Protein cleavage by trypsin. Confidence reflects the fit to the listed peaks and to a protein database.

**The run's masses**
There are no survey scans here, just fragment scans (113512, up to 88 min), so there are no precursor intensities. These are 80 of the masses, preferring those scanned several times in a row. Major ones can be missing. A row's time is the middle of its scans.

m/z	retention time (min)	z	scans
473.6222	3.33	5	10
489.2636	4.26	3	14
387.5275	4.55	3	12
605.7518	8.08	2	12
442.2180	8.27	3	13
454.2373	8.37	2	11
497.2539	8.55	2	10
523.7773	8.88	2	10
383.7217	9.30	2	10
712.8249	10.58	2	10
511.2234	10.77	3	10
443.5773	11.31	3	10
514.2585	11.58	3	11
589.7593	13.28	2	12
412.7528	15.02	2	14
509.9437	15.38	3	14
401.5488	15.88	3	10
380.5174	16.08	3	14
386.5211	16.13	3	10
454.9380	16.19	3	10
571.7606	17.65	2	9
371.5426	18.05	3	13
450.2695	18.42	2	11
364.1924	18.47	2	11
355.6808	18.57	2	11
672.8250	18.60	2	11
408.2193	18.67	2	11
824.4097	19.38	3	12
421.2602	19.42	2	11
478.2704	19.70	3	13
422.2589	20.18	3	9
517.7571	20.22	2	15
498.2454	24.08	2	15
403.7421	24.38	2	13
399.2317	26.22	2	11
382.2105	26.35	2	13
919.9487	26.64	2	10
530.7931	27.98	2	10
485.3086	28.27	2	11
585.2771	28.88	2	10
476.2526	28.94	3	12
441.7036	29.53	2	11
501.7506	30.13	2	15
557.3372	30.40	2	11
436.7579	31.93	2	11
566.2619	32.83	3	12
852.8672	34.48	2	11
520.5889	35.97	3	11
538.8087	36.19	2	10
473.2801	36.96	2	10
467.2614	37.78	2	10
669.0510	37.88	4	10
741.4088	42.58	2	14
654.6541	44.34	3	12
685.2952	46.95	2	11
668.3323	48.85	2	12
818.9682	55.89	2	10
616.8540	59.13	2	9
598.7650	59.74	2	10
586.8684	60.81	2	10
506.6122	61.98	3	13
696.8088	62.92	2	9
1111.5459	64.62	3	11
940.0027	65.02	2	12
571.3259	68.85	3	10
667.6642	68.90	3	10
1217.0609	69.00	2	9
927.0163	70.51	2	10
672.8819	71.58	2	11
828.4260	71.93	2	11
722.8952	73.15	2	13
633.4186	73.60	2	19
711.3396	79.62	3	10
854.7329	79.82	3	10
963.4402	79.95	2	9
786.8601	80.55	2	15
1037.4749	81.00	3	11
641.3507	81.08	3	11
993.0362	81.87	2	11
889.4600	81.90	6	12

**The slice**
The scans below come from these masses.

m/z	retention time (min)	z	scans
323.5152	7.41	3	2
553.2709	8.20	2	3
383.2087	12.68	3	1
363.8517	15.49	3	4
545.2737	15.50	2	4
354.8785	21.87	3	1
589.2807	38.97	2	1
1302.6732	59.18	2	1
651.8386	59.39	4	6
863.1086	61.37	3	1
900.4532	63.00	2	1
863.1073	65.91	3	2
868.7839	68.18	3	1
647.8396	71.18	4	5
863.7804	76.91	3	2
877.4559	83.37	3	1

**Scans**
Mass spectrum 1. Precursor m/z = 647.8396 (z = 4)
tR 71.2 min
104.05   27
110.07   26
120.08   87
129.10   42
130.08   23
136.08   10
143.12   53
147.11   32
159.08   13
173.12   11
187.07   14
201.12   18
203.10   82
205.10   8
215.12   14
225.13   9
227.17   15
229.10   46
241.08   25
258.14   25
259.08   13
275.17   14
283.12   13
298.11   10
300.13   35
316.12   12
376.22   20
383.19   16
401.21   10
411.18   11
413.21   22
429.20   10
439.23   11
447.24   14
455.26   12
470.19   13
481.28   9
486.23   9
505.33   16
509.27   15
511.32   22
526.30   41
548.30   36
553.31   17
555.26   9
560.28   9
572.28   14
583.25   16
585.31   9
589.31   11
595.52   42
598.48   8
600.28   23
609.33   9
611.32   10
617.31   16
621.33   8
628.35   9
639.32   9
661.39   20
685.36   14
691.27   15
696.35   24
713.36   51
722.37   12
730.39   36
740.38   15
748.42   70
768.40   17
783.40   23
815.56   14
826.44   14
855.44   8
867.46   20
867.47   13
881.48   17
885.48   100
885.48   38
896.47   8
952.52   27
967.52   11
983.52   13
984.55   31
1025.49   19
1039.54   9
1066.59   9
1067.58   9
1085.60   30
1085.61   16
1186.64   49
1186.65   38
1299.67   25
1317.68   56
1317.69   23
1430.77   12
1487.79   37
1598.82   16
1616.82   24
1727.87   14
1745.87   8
Explained peaks: 104.05 [imm. M], 110.07 [imm. H], 120.08 [imm. F], 147.11 [y1], 187.07 [internal EG], 203.10 [internal TT], 205.10 [internal FG], 275.17 [y2], 376.22 [y3], 413.21 [internal INNA], 429.20 [internal GIEE], 439.23 [internal TTVH], 455.26 [b4], 509.27 [b5-NH3], 526.30 [b5], 548.30 [y5], 585.31 [y11-NH3(2+)], 661.39 [y6], 713.36 [b7-NH3], 730.39 [b7], 748.42 [y7], 826.44 [b8-NH3], 867.47 [y8-H2O], 885.48 [y8], 967.52 [y9-NH3], 984.55 [y9], 1067.58 [y10-H2O], 1085.60 [y10], 1186.64 [y11], 1299.67 [y12-H2O], 1317.68 [y12], 1430.77 [y13], 1487.79 [y14], 1598.82 [y15-H2O], 1616.82 [y15], 1727.87 [y16-H2O], 1745.87 [y16]
Candidate sequences:
- IINNAFGIEEGLMTTVHSITATQK - secure

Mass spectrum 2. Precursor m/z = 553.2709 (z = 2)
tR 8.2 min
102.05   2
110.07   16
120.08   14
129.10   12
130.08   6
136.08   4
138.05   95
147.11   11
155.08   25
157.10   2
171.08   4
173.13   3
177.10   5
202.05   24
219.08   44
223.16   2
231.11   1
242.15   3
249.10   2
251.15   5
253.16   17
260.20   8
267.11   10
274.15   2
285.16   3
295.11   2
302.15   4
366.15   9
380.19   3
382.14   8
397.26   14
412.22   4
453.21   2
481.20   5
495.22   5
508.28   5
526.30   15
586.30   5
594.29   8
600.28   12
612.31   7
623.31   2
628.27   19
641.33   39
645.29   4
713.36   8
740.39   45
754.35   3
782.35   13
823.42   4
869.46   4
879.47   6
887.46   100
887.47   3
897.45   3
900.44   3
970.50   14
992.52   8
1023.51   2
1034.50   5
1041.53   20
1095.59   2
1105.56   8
Explained peaks: 102.05 [imm. E], 110.07 [imm. H], 120.08 [imm. F], 147.11 [y1], 155.08 [b2-CH4SO], 223.16 [internal HL-CO], 251.15 [internal HL], 260.20 [y2], 295.11 [internal M[Oxidation]F], 302.15 [b3-CH4SO], 366.15 [b3], 380.19 [internal EHL], 382.14 [internal DEH], 397.26 [y3], 481.20 [internal VDEH], 495.22 [internal DEHL], 508.28 [y4-H2O], 526.30 [y4], 623.31 [y5-H2O], 641.33 [y5], 645.29 [b6-CH4SO], 740.39 [y6], 782.35 [b7-CH4SO], 869.46 [y7-H2O], 887.46 [y7], 970.50 [y8-CH4SO], 1034.50 [y8]
Candidate sequences:
- AM[Oxidation]FVDEHLK - secure

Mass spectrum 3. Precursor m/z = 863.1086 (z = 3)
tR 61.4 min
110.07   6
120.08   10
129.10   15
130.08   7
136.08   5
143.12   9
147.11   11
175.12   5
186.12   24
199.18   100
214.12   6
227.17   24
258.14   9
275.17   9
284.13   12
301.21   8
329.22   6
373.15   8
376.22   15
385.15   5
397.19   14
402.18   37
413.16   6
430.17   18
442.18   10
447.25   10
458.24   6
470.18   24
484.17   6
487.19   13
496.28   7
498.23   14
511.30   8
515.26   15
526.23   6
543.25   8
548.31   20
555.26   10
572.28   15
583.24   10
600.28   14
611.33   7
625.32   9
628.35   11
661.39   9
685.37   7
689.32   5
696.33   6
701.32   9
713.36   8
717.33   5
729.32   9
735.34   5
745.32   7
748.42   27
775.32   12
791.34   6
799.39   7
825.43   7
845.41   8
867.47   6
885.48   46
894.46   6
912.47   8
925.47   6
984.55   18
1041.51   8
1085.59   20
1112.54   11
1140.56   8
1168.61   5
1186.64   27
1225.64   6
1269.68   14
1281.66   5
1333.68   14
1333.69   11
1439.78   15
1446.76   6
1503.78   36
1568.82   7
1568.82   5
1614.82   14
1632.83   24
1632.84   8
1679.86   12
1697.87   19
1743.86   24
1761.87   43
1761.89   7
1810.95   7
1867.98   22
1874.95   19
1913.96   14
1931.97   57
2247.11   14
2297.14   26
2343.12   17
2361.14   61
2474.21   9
Explained peaks: 110.07 [imm. H], 120.08 [imm. F], 147.11 [y1], 199.18 [a2], 227.17 [b2], 258.14 [y2-NH3], 275.17 [y2], 376.22 [y3], 430.17 [internal N[Ammonia-loss]NAF], 447.25 [y4], 548.31 [y5], 661.39 [y6], 685.37 [a7], 696.33 [b7-NH3], 713.36 [b7], 748.42 [y7], 867.47 [y8-H2O], 885.48 [y8], 984.55 [y9], 1085.59 [y10], 1186.64 [y11], 1269.68 [y12-CH4SO], 1333.68 [y12], 1439.78 [y14-CH4SO], 1446.76 [y13], 1503.78 [y14], 1568.82 [y15-CH4SO], 1614.82 [y15-H2O], 1632.83 [y15], 1697.87 [y16-CH4SO], 1743.86 [y16-H2O], 1761.87 [y16], 1810.95 [y17-CH4SO], 1867.98 [y18-CH4SO], 1874.95 [y17], 1913.96 [y18-H2O], 1931.97 [y18], 2247.11 [y21-NH3], 2297.14 [y22-CH4SO], 2343.12 [y22-H2O], 2361.14 [y22], 2474.21 [y23]
Candidate sequences:
- IIN[Ammonia-loss]NAFGIEEGLM[Oxidation]TTVHSITATQK - outside chance
- IINN[Ammonia-loss]AFGIEEGLM[Oxidation]TTVHSITATQK - outside chance

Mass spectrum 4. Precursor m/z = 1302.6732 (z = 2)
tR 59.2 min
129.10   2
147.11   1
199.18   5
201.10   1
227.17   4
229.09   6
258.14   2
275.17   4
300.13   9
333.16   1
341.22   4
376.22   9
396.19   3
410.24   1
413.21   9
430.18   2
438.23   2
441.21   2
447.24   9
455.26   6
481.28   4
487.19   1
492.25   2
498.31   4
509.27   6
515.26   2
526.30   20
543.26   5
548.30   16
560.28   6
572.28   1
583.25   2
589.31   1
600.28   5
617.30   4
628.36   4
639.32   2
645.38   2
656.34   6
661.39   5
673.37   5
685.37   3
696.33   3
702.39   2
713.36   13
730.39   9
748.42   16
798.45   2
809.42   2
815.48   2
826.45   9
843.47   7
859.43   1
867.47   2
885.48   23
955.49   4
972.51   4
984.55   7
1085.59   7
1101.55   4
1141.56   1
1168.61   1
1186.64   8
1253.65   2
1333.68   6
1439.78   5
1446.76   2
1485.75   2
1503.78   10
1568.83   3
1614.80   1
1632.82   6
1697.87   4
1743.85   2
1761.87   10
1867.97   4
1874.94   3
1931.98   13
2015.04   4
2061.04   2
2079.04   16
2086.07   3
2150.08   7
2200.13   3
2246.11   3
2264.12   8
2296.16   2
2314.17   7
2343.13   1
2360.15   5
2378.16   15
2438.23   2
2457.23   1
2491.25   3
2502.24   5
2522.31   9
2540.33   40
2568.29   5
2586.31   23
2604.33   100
Compared with scan 1, the neutral mass is about 16.00 Da heavier. Shared peaks include scan 1's y3, y5, y6, y7, y8, y9, y10 and y11. Shifted by that mass: scan 1's y12 to 1333.68, y13 to 1446.76, y14 to 1503.78, y15 to 1632.82, y16 to 1761.87.
Explained peaks: 147.11 [y1], 199.18 [a2], 201.10 [internal NN-CO], 227.17 [b2], 229.09 [internal NN], 258.14 [y2-NH3], 275.17 [y2], 300.13 [internal NNA], 333.16 [internal NAF], 341.22 [b3], 376.22 [y3], 413.21 [internal INNA], 438.23 [b4-NH3], 455.26 [b4], 498.31 [a5], 509.27 [b5-NH3], 526.30 [b5], 548.30 [y5], 656.34 [b6-NH3], 661.39 [y6], 673.37 [b6], 702.39 [a7], 713.36 [b7-NH3], 730.39 [b7], 748.42 [y7], 815.48 [a8], 826.45 [b8-NH3], 843.47 [b8], 867.47 [y8-H2O], 885.48 [y8], 955.49 [b9-NH3], 972.51 [b9], 984.55 [y9], 1085.59 [y10], 1101.55 [b10], 1141.56 [b11-NH3], 1186.64 [y11], 1253.65 [b12-H2O], 1333.68 [y12], 1439.78 [y14-CH4SO], 1446.76 [y13], 1503.78 [y14], 1568.83 [y15-CH4SO], 1614.80 [y15-H2O], 1632.82 [y15], 1697.87 [y16-CH4SO], 1743.85 [y16-H2O], 1761.87 [y16], 1867.97 [y18-CH4SO], 1874.94 [y17], 1931.98 [y18], 2015.04 [y19-CH4SO], 2061.04 [y19-H2O], 2079.04 [y19], 2086.07 [y20-CH4SO], 2150.08 [y20], 2200.13 [y21-CH4SO], 2246.11 [y21-H2O], 2264.12 [y21], 2314.17 [y22-CH4SO], 2360.15 [y22-H2O], 2378.16 [y22], 2491.25 [y23], 2604.33 [parent]
Candidate sequences:
- IINNAFGIEEGLM[Oxidation]TTVHSITATQK - secure

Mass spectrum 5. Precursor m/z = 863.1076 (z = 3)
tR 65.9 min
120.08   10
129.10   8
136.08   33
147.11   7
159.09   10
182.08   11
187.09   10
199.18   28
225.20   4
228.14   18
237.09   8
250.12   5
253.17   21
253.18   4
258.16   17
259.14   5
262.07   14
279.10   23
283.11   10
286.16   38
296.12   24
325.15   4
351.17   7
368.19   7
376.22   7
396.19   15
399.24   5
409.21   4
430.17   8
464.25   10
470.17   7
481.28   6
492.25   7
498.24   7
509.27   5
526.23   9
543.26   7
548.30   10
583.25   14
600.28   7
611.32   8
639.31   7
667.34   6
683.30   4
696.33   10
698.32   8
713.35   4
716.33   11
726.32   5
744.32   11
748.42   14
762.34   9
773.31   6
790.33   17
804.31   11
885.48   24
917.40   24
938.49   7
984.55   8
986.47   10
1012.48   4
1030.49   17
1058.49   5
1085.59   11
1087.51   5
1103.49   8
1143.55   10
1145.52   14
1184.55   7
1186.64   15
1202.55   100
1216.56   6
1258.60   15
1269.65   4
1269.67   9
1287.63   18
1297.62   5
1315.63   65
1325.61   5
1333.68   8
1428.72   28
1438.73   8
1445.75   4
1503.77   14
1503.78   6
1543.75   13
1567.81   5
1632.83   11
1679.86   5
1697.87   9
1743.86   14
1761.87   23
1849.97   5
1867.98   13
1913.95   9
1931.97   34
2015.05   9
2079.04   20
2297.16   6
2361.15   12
Explained peaks: 120.08 [imm. F], 129.10 [y1-H2O], 147.11 [y1], 199.18 [a2], 325.15 [internal INN[Ammonia-loss]], 376.22 [y3], 396.19 [internal INN[Ammonia-loss]A], 430.17 [internal NN[Ammonia-loss]AF], 481.28 [a5], 492.25 [b5-NH3], 509.27 [b5], 548.30 [y5], 639.31 [b6-NH3], 667.34 [y12(2+)], 696.33 [b7-NH3], 748.42 [y7], 885.48 [y8], 984.55 [y9], 1085.59 [y10], 1186.64 [y11], 1269.67 [y12-CH4SO], 1333.68 [y12], 1503.78 [y14], 1632.83 [y15], 1697.87 [y16-CH4SO], 1743.86 [y16-H2O], 1761.87 [y16], 1867.98 [y18-CH4SO], 1913.95 [y18-H2O], 1931.97 [y18], 2015.05 [y19-CH4SO], 2079.04 [y19], 2361.15 [y22]
Candidate sequences:
- IINN[Ammonia-loss]AFGIEEGLM[Oxidation]TTVHSITATQK - outside chance
- IIN[Ammonia-loss]NAFGIEEGLM[Oxidation]TTVHSITATQK - outside chance

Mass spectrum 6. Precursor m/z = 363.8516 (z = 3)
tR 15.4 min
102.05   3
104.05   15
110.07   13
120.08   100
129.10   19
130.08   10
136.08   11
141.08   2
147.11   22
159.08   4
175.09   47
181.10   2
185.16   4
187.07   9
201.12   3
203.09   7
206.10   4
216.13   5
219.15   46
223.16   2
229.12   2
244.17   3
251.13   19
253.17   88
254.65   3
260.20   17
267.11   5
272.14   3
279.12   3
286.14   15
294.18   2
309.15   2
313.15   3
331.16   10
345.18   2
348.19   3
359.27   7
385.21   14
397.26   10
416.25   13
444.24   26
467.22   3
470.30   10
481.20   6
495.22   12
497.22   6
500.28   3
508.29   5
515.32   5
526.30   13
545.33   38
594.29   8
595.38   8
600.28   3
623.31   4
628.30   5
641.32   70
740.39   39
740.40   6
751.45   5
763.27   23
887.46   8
Relative to scan 2, the neutral mass is about 15.99 Da lighter. Recurring here: scan 2's y1, y2, y3, y4, y5, y6 and y7.
Explained peaks: 102.05 [imm. E], 104.05 [imm. M], 110.07 [imm. H], 120.08 [imm. F], 147.11 [y1], 175.09 [a2], 203.09 [b2], 254.65 [y4-H2O(2+)], 260.20 [y2], 267.11 [internal EH], 279.12 [internal MF], 397.26 [y3], 481.20 [internal VDEH], 495.22 [internal DEHL], 508.29 [y4-H2O], 526.30 [y4], 623.31 [y5-H2O], 641.32 [y5], 740.39 [y6], 887.46 [y7]
Candidate sequences:
- AMFVDEHLK - secure

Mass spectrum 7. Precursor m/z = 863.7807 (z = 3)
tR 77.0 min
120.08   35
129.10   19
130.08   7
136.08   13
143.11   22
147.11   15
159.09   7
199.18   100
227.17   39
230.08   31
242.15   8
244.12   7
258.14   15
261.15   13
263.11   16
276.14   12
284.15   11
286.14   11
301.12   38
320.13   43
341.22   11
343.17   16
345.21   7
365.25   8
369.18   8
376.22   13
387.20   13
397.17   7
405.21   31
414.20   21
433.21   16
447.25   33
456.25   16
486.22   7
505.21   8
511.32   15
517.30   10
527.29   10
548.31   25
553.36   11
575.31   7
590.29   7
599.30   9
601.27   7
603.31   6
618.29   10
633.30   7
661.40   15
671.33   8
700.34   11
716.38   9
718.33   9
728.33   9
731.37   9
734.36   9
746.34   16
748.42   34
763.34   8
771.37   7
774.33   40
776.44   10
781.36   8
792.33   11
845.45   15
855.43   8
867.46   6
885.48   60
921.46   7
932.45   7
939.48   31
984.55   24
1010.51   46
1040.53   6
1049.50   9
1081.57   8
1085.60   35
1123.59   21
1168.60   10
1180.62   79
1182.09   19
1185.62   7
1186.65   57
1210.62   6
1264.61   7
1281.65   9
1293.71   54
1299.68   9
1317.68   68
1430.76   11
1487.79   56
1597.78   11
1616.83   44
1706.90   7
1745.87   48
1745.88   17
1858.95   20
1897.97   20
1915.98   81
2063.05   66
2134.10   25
Relative to scan 1, the neutral mass is about 0.99 Da heavier. Recurring here: scan 1's y9, y10, y11, y12, y13, y14, y15 and y16. Shifted by that mass: that scan's b4 to 456.25, b5 to 527.29.
Explained peaks: 120.08 [imm. F], 147.11 [y1], 199.18 [a2], 227.17 [b2], 301.12 [internal NN[Deamidated]A], 341.22 [b3], 376.22 [y3], 414.20 [internal INN[Deamidated]A], 433.21 [internal MTTV], 447.25 [y4], 456.25 [b4], 527.29 [b5], 548.31 [y5], 661.40 [y6], 731.37 [b7], 748.42 [y7], 867.46 [y8-H2O], 885.48 [y8], 921.46 [b17(2+)], 984.55 [y9], 1085.60 [y10], 1182.09 [y22(2+)], 1186.65 [y11], 1299.68 [y12-H2O], 1317.68 [y12], 1430.76 [y13], 1487.79 [y14], 1616.83 [y15], 1745.87 [y16], 1858.95 [y17], 1897.97 [y18-H2O], 1915.98 [y18], 2063.05 [y19], 2134.10 [y20]
Candidate sequences:
- IINN[Deamidated]AFGIEEGLMTTVHSITATQK - probable
- IIN[Deamidated]NAFGIEEGLMTTVHSITATQK - outside chance

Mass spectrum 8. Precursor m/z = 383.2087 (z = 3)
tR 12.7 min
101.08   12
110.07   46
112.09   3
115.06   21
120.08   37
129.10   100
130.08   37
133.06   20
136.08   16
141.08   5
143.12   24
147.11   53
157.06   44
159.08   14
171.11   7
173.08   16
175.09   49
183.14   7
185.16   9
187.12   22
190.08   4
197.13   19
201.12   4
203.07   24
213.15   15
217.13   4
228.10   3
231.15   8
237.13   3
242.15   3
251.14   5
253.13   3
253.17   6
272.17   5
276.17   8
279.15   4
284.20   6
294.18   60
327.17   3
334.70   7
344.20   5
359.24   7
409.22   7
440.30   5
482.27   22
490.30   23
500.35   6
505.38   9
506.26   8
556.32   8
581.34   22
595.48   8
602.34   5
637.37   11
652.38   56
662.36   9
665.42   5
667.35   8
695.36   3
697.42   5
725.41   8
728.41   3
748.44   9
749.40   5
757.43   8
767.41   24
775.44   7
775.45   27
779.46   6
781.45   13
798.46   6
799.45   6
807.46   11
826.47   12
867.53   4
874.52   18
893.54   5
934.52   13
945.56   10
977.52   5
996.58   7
Explained peaks: 112.09 [imm. R-NH3], 120.08 [imm. F], 147.11 [y1], 203.07 [b2], 276.17 [y2-H2O], 284.20 [internal AVI], 294.18 [y2], 440.30 [internal AVIR], 482.27 [internal IRPD], 506.26 [y4], 662.36 [y5], 757.43 [y6-H2O], 775.45 [y6], 874.52 [y7], 945.56 [y8]
Candidate sequences:
- SDAVIRPDFK - secure

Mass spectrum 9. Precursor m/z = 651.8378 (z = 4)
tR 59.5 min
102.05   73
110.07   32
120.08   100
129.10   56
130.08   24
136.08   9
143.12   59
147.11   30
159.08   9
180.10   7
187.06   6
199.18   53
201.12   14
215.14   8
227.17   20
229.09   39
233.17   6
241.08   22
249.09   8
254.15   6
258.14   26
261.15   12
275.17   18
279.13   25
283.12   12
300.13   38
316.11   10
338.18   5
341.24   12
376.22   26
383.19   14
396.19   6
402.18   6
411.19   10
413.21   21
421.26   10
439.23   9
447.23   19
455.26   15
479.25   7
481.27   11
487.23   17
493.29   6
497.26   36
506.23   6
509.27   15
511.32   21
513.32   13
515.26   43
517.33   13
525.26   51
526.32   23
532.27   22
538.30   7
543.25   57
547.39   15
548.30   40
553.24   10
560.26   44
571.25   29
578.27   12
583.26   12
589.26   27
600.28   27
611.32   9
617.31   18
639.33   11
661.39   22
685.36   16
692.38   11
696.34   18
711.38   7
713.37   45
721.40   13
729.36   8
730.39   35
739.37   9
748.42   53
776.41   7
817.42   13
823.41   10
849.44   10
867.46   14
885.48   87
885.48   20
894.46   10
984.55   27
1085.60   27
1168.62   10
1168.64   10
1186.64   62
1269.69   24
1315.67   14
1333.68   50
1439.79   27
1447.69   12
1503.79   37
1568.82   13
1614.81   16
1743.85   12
The same neutral mass as scan 4, in a different charge state and at about the same time. The peaks in common include that scan's y6, y7, y8, y9, y10, y11, y12 and y14.
Explained peaks: 102.05 [imm. E], 110.07 [imm. H], 120.08 [imm. F], 147.11 [y1], 180.10 [y3-NH3(2+)], 227.17 [b2], 275.17 [y2], 316.11 [internal EEG], 338.18 [internal TVH], 376.22 [y3], 413.21 [internal INNA], 439.23 [internal TTVH], 455.26 [b4], 509.27 [b5-NH3], 548.30 [y5], 661.39 [y6], 713.37 [b7-NH3], 730.39 [b7], 748.42 [y7], 867.46 [y8-H2O], 885.48 [y8], 984.55 [y9], 1085.60 [y10], 1168.64 [y11-H2O], 1186.64 [y11], 1269.69 [y12-CH4SO], 1315.67 [y12-H2O], 1333.68 [y12], 1439.79 [y14-CH4SO], 1503.79 [y14], 1614.81 [y15-H2O], 1743.85 [y16-H2O]
Candidate sequences:
- IINNAFGIEEGLM[Oxidation]TTVHSITATQK - secure

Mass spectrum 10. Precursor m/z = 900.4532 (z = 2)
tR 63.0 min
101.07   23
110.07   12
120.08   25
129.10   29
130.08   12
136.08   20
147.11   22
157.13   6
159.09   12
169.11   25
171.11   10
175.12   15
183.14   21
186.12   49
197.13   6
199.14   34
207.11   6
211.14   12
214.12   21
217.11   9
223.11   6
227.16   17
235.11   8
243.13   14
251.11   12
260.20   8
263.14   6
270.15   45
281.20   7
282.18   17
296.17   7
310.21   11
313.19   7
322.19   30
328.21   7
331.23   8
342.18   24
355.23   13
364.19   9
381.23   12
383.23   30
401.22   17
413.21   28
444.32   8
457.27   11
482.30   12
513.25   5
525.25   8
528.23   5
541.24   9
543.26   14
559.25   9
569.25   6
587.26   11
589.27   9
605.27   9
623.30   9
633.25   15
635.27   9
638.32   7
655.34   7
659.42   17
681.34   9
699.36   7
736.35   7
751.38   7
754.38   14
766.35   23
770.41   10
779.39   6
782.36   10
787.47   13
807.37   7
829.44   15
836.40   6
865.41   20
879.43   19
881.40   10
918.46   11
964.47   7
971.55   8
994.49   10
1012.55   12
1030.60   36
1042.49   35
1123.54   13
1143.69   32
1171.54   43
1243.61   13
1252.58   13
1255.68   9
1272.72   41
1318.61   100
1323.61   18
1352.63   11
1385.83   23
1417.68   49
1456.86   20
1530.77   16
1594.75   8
Explained peaks: 120.08 [imm. F], 136.08 [imm. Y], 171.11 [a2], 175.12 [y1], 270.15 [b3], 322.19 [y2], 355.23 [a4], 383.23 [b4], 482.30 [b5], 635.27 [y5-NH3], 766.35 [y6], 879.43 [y7], 1042.49 [y8], 1171.54 [y9], 1318.61 [y10], 1417.68 [y11], 1530.77 [y12]
Candidate sequences:
- TPALVFEYINNTDFR - secure
Another precursor seems to contribute: NVQALEIELQSQLALK/2 at m/z 899.01, with 214.12 [b2], 260.20 [y2], 331.23 [y3], 342.18 [b3], 413.21 [b4], 444.32 [y4], 655.34 [b6], 787.47 [y7]

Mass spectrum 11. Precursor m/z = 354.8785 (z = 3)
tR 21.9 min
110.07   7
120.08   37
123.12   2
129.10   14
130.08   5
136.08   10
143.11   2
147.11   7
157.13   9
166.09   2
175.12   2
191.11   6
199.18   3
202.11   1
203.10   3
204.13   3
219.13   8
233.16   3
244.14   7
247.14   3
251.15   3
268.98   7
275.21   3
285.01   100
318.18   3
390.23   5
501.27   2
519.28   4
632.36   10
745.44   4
Explained peaks: 120.08 [imm. F], 129.10 [y1-H2O], 147.11 [y1], 275.21 [y2], 318.18 [b3], 390.23 [y3], 501.27 [y4-H2O], 519.28 [y4], 632.36 [y5], 745.44 [y6]
Candidate sequences:
- VFAILEN[Deamidated]KK - secure

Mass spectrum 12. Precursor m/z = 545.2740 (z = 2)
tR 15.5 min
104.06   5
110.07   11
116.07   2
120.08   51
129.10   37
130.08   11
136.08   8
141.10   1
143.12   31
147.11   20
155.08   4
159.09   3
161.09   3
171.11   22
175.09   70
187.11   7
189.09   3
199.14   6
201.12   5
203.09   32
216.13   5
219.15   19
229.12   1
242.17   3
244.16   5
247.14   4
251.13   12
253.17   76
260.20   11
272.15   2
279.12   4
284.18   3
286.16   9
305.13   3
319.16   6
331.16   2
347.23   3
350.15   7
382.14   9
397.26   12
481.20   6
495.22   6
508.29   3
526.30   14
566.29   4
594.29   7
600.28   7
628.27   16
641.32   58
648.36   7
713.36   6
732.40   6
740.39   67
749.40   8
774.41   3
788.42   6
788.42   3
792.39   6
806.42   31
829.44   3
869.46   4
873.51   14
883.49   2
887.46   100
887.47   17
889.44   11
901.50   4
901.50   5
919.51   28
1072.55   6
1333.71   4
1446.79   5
The same neutral mass as scan 6, in a different charge state and at about the same time. The peaks in common include scan 6's b2, y1, y2, y3, y4, y5, y6 and y7.
Explained peaks: 110.07 [imm. H], 120.08 [imm. F], 147.11 [y1], 175.09 [a2], 203.09 [b2], 219.15 [internal FV-CO], 247.14 [internal FV], 260.20 [y2], 279.12 [internal MF], 350.15 [b3], 382.14 [internal DEH], 397.26 [y3], 481.20 [internal VDEH], 495.22 [internal DEHL], 508.29 [y4-H2O], 526.30 [y4], 641.32 [y5], 740.39 [y6], 887.46 [y7]
Candidate sequences:
- AMFVDEHLK - secure

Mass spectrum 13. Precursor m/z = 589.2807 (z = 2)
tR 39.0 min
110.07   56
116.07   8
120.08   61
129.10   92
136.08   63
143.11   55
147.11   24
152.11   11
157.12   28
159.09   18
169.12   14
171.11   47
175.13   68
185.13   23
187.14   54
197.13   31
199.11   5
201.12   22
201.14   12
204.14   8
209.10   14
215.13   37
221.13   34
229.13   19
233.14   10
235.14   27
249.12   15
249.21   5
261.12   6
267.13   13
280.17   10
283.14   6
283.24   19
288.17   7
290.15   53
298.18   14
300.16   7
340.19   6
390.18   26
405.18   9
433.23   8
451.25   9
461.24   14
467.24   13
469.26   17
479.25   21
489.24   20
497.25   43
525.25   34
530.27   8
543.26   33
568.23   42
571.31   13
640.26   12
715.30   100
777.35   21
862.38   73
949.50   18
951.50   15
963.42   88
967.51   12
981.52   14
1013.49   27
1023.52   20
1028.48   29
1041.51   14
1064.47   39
Explained peaks: 120.08 [imm. F], 136.08 [imm. Y], 187.14 [a2], 197.13 [b2-H2O], 290.15 [y2], 298.18 [b3-H2O], 405.18 [y3], 568.23 [y4], 715.30 [y5], 862.38 [y6], 963.42 [y7], 1064.47 [y8]
Candidate sequences:
- LTTFFYDDR - secure

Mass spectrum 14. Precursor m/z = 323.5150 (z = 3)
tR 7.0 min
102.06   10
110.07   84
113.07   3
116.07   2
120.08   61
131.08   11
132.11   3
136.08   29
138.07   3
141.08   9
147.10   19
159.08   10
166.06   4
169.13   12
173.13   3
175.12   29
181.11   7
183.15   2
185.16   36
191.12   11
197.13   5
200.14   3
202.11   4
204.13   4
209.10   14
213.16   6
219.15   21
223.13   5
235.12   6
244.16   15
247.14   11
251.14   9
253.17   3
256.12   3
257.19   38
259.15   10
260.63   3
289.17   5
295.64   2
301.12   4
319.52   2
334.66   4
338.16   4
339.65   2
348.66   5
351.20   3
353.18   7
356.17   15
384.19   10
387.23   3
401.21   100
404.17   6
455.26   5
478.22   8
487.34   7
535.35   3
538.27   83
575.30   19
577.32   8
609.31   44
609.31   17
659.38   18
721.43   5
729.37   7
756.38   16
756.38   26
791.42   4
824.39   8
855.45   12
Explained peaks: 110.07 [imm. H], 120.08 [imm. F], 175.12 [y1], 181.11 [internal AH-CO], 185.16 [a2], 209.10 [internal AH], 213.16 [b2], 235.12 [internal HP], 247.14 [internal VF], 260.63 [y4-H2O(2+)], 356.17 [internal FAH], 384.19 [y3-NH3], 401.21 [y3], 538.27 [y4], 609.31 [y5], 756.38 [y6], 855.45 [y7]
Candidate sequences:
- IVFAHPER - secure

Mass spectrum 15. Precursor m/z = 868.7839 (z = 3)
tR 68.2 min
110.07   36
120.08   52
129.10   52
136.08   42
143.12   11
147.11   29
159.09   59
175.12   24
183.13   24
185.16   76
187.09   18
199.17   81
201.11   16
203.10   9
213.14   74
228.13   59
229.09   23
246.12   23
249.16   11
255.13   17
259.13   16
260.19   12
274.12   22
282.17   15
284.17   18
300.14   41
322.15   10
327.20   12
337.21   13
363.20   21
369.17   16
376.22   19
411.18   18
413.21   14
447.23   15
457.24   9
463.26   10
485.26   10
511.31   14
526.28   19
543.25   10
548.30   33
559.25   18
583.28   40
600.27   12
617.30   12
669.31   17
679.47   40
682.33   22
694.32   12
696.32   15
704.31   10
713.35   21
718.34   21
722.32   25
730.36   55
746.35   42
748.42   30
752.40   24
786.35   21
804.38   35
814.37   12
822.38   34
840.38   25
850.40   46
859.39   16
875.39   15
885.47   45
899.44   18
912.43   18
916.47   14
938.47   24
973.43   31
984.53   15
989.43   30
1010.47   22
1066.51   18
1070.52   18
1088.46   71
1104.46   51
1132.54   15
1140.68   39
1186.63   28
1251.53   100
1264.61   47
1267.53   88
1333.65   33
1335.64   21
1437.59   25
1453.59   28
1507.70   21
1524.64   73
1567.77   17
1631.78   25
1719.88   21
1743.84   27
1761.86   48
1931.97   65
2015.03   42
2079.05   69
Same neutral mass as scan 4, in a different charge state, but 9 min later. The peaks in common include scan 4's y5, y7, y8, y11, y12, y16, y18 and y19.
Explained peaks: 110.07 [imm. H], 120.08 [imm. F], 376.22 [y3], 548.30 [y5], 713.35 [b7-NH3], 748.42 [y7], 752.40 [y14(2+)], 885.47 [y8], 1070.52 [b20-H2O(2+)], 1186.63 [y11], 1333.65 [y12], 1719.88 [b16], 1743.84 [y16-H2O], 1761.86 [y16], 1931.97 [y18], 2015.03 [y19-CH4SO], 2079.05 [y19]
Candidate sequences:
- IINNAFGIEEGLM[Oxidation]TTVHSITATQK - probable

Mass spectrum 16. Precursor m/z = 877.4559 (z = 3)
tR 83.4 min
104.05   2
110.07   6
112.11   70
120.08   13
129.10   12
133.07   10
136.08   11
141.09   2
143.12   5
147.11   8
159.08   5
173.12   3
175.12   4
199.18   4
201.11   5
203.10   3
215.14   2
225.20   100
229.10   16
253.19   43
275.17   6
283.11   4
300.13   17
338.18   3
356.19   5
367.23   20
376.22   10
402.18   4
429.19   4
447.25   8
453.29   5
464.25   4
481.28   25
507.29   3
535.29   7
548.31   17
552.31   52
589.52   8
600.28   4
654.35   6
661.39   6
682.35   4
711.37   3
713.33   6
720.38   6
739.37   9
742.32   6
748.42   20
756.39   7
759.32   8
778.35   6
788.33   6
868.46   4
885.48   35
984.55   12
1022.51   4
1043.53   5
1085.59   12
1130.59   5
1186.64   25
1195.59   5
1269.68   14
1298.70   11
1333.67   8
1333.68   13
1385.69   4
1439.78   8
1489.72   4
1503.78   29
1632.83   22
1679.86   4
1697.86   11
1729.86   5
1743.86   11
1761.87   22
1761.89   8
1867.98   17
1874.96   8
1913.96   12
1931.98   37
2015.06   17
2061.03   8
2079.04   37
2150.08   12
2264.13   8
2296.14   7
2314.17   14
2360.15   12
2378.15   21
Against scan 4, the neutral mass is about 26.01 Da heavier. The peaks in common include scan 4's y15, y16, y17, y18, y19, y20, y21 and y22. Moved by the same mass: scan 4's b2 to 253.19, b3 to 367.23, b4 to 481.28, b5 to 552.31.
Explained peaks: 110.07 [imm. H], 112.11 [a1], 120.08 [imm. F], 147.11 [y1], 215.14 [internal IT], 225.20 [a2], 253.19 [b2], 275.17 [y2], 338.18 [internal TVH], 367.23 [b3], 376.22 [y3], 447.25 [y4], 464.25 [b4-NH3], 481.28 [b4], 535.29 [b5-NH3], 548.31 [y5], 552.31 [b5], 661.39 [y6], 682.35 [b6-NH3], 739.37 [b7-NH3], 748.42 [y7], 868.46 [y8-NH3], 885.48 [y8], 984.55 [y9], 1085.59 [y10], 1186.64 [y11], 1269.68 [y12-CH4SO], 1333.68 [y12], 1439.78 [y14-CH4SO], 1503.78 [y14], 1632.83 [y15], 1697.86 [y16-CH4SO], 1743.86 [y16-H2O], 1761.87 [y16], 1867.98 [y18-CH4SO], 1874.96 [y17], 1913.96 [y18-H2O], 1931.98 [y18], 2061.03 [y19-H2O], 2079.04 [y19], 2150.08 [y20], 2264.13 [y21], 2314.17 [y22-CH4SO], 2360.15 [y22-H2O], 2378.15 [y22]
Candidate sequences:
- [Delta:H(2)C(2)]-IINNAFGIEEGLM[Oxidation]TTVHSITATQK - probable

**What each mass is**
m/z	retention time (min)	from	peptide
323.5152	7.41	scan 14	IVFAHPER
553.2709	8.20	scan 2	AM[Oxidation]FVDEHLK
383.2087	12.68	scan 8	SDAVIRPDFK
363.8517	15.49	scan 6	AMFVDEHLK
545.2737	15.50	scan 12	AMFVDEHLK
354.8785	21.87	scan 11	VFAILEN[Deamidated]KK
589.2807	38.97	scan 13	LTTFFYDDR
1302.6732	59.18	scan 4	IINNAFGIEEGLM[Oxidation]TTVHSITATQK
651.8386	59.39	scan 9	IINNAFGIEEGLM[Oxidation]TTVHSITATQK
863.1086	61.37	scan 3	IIN[Ammonia-loss]NAFGIEEGLM[Oxidation]TTVHSITATQK (only a guess)
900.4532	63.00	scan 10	TPALVFEYINNTDFR
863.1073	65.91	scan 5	IINN[Ammonia-loss]AFGIEEGLM[Oxidation]TTVHSITATQK (only a guess)
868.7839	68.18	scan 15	IINNAFGIEEGLM[Oxidation]TTVHSITATQK
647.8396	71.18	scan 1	IINNAFGIEEGLMTTVHSITATQK
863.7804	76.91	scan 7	IINN[Deamidated]AFGIEEGLMTTVHSITATQK (site uncertain)
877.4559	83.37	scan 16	[Delta:H(2)C(2)]-IINNAFGIEEGLM[Oxidation]TTVHSITATQK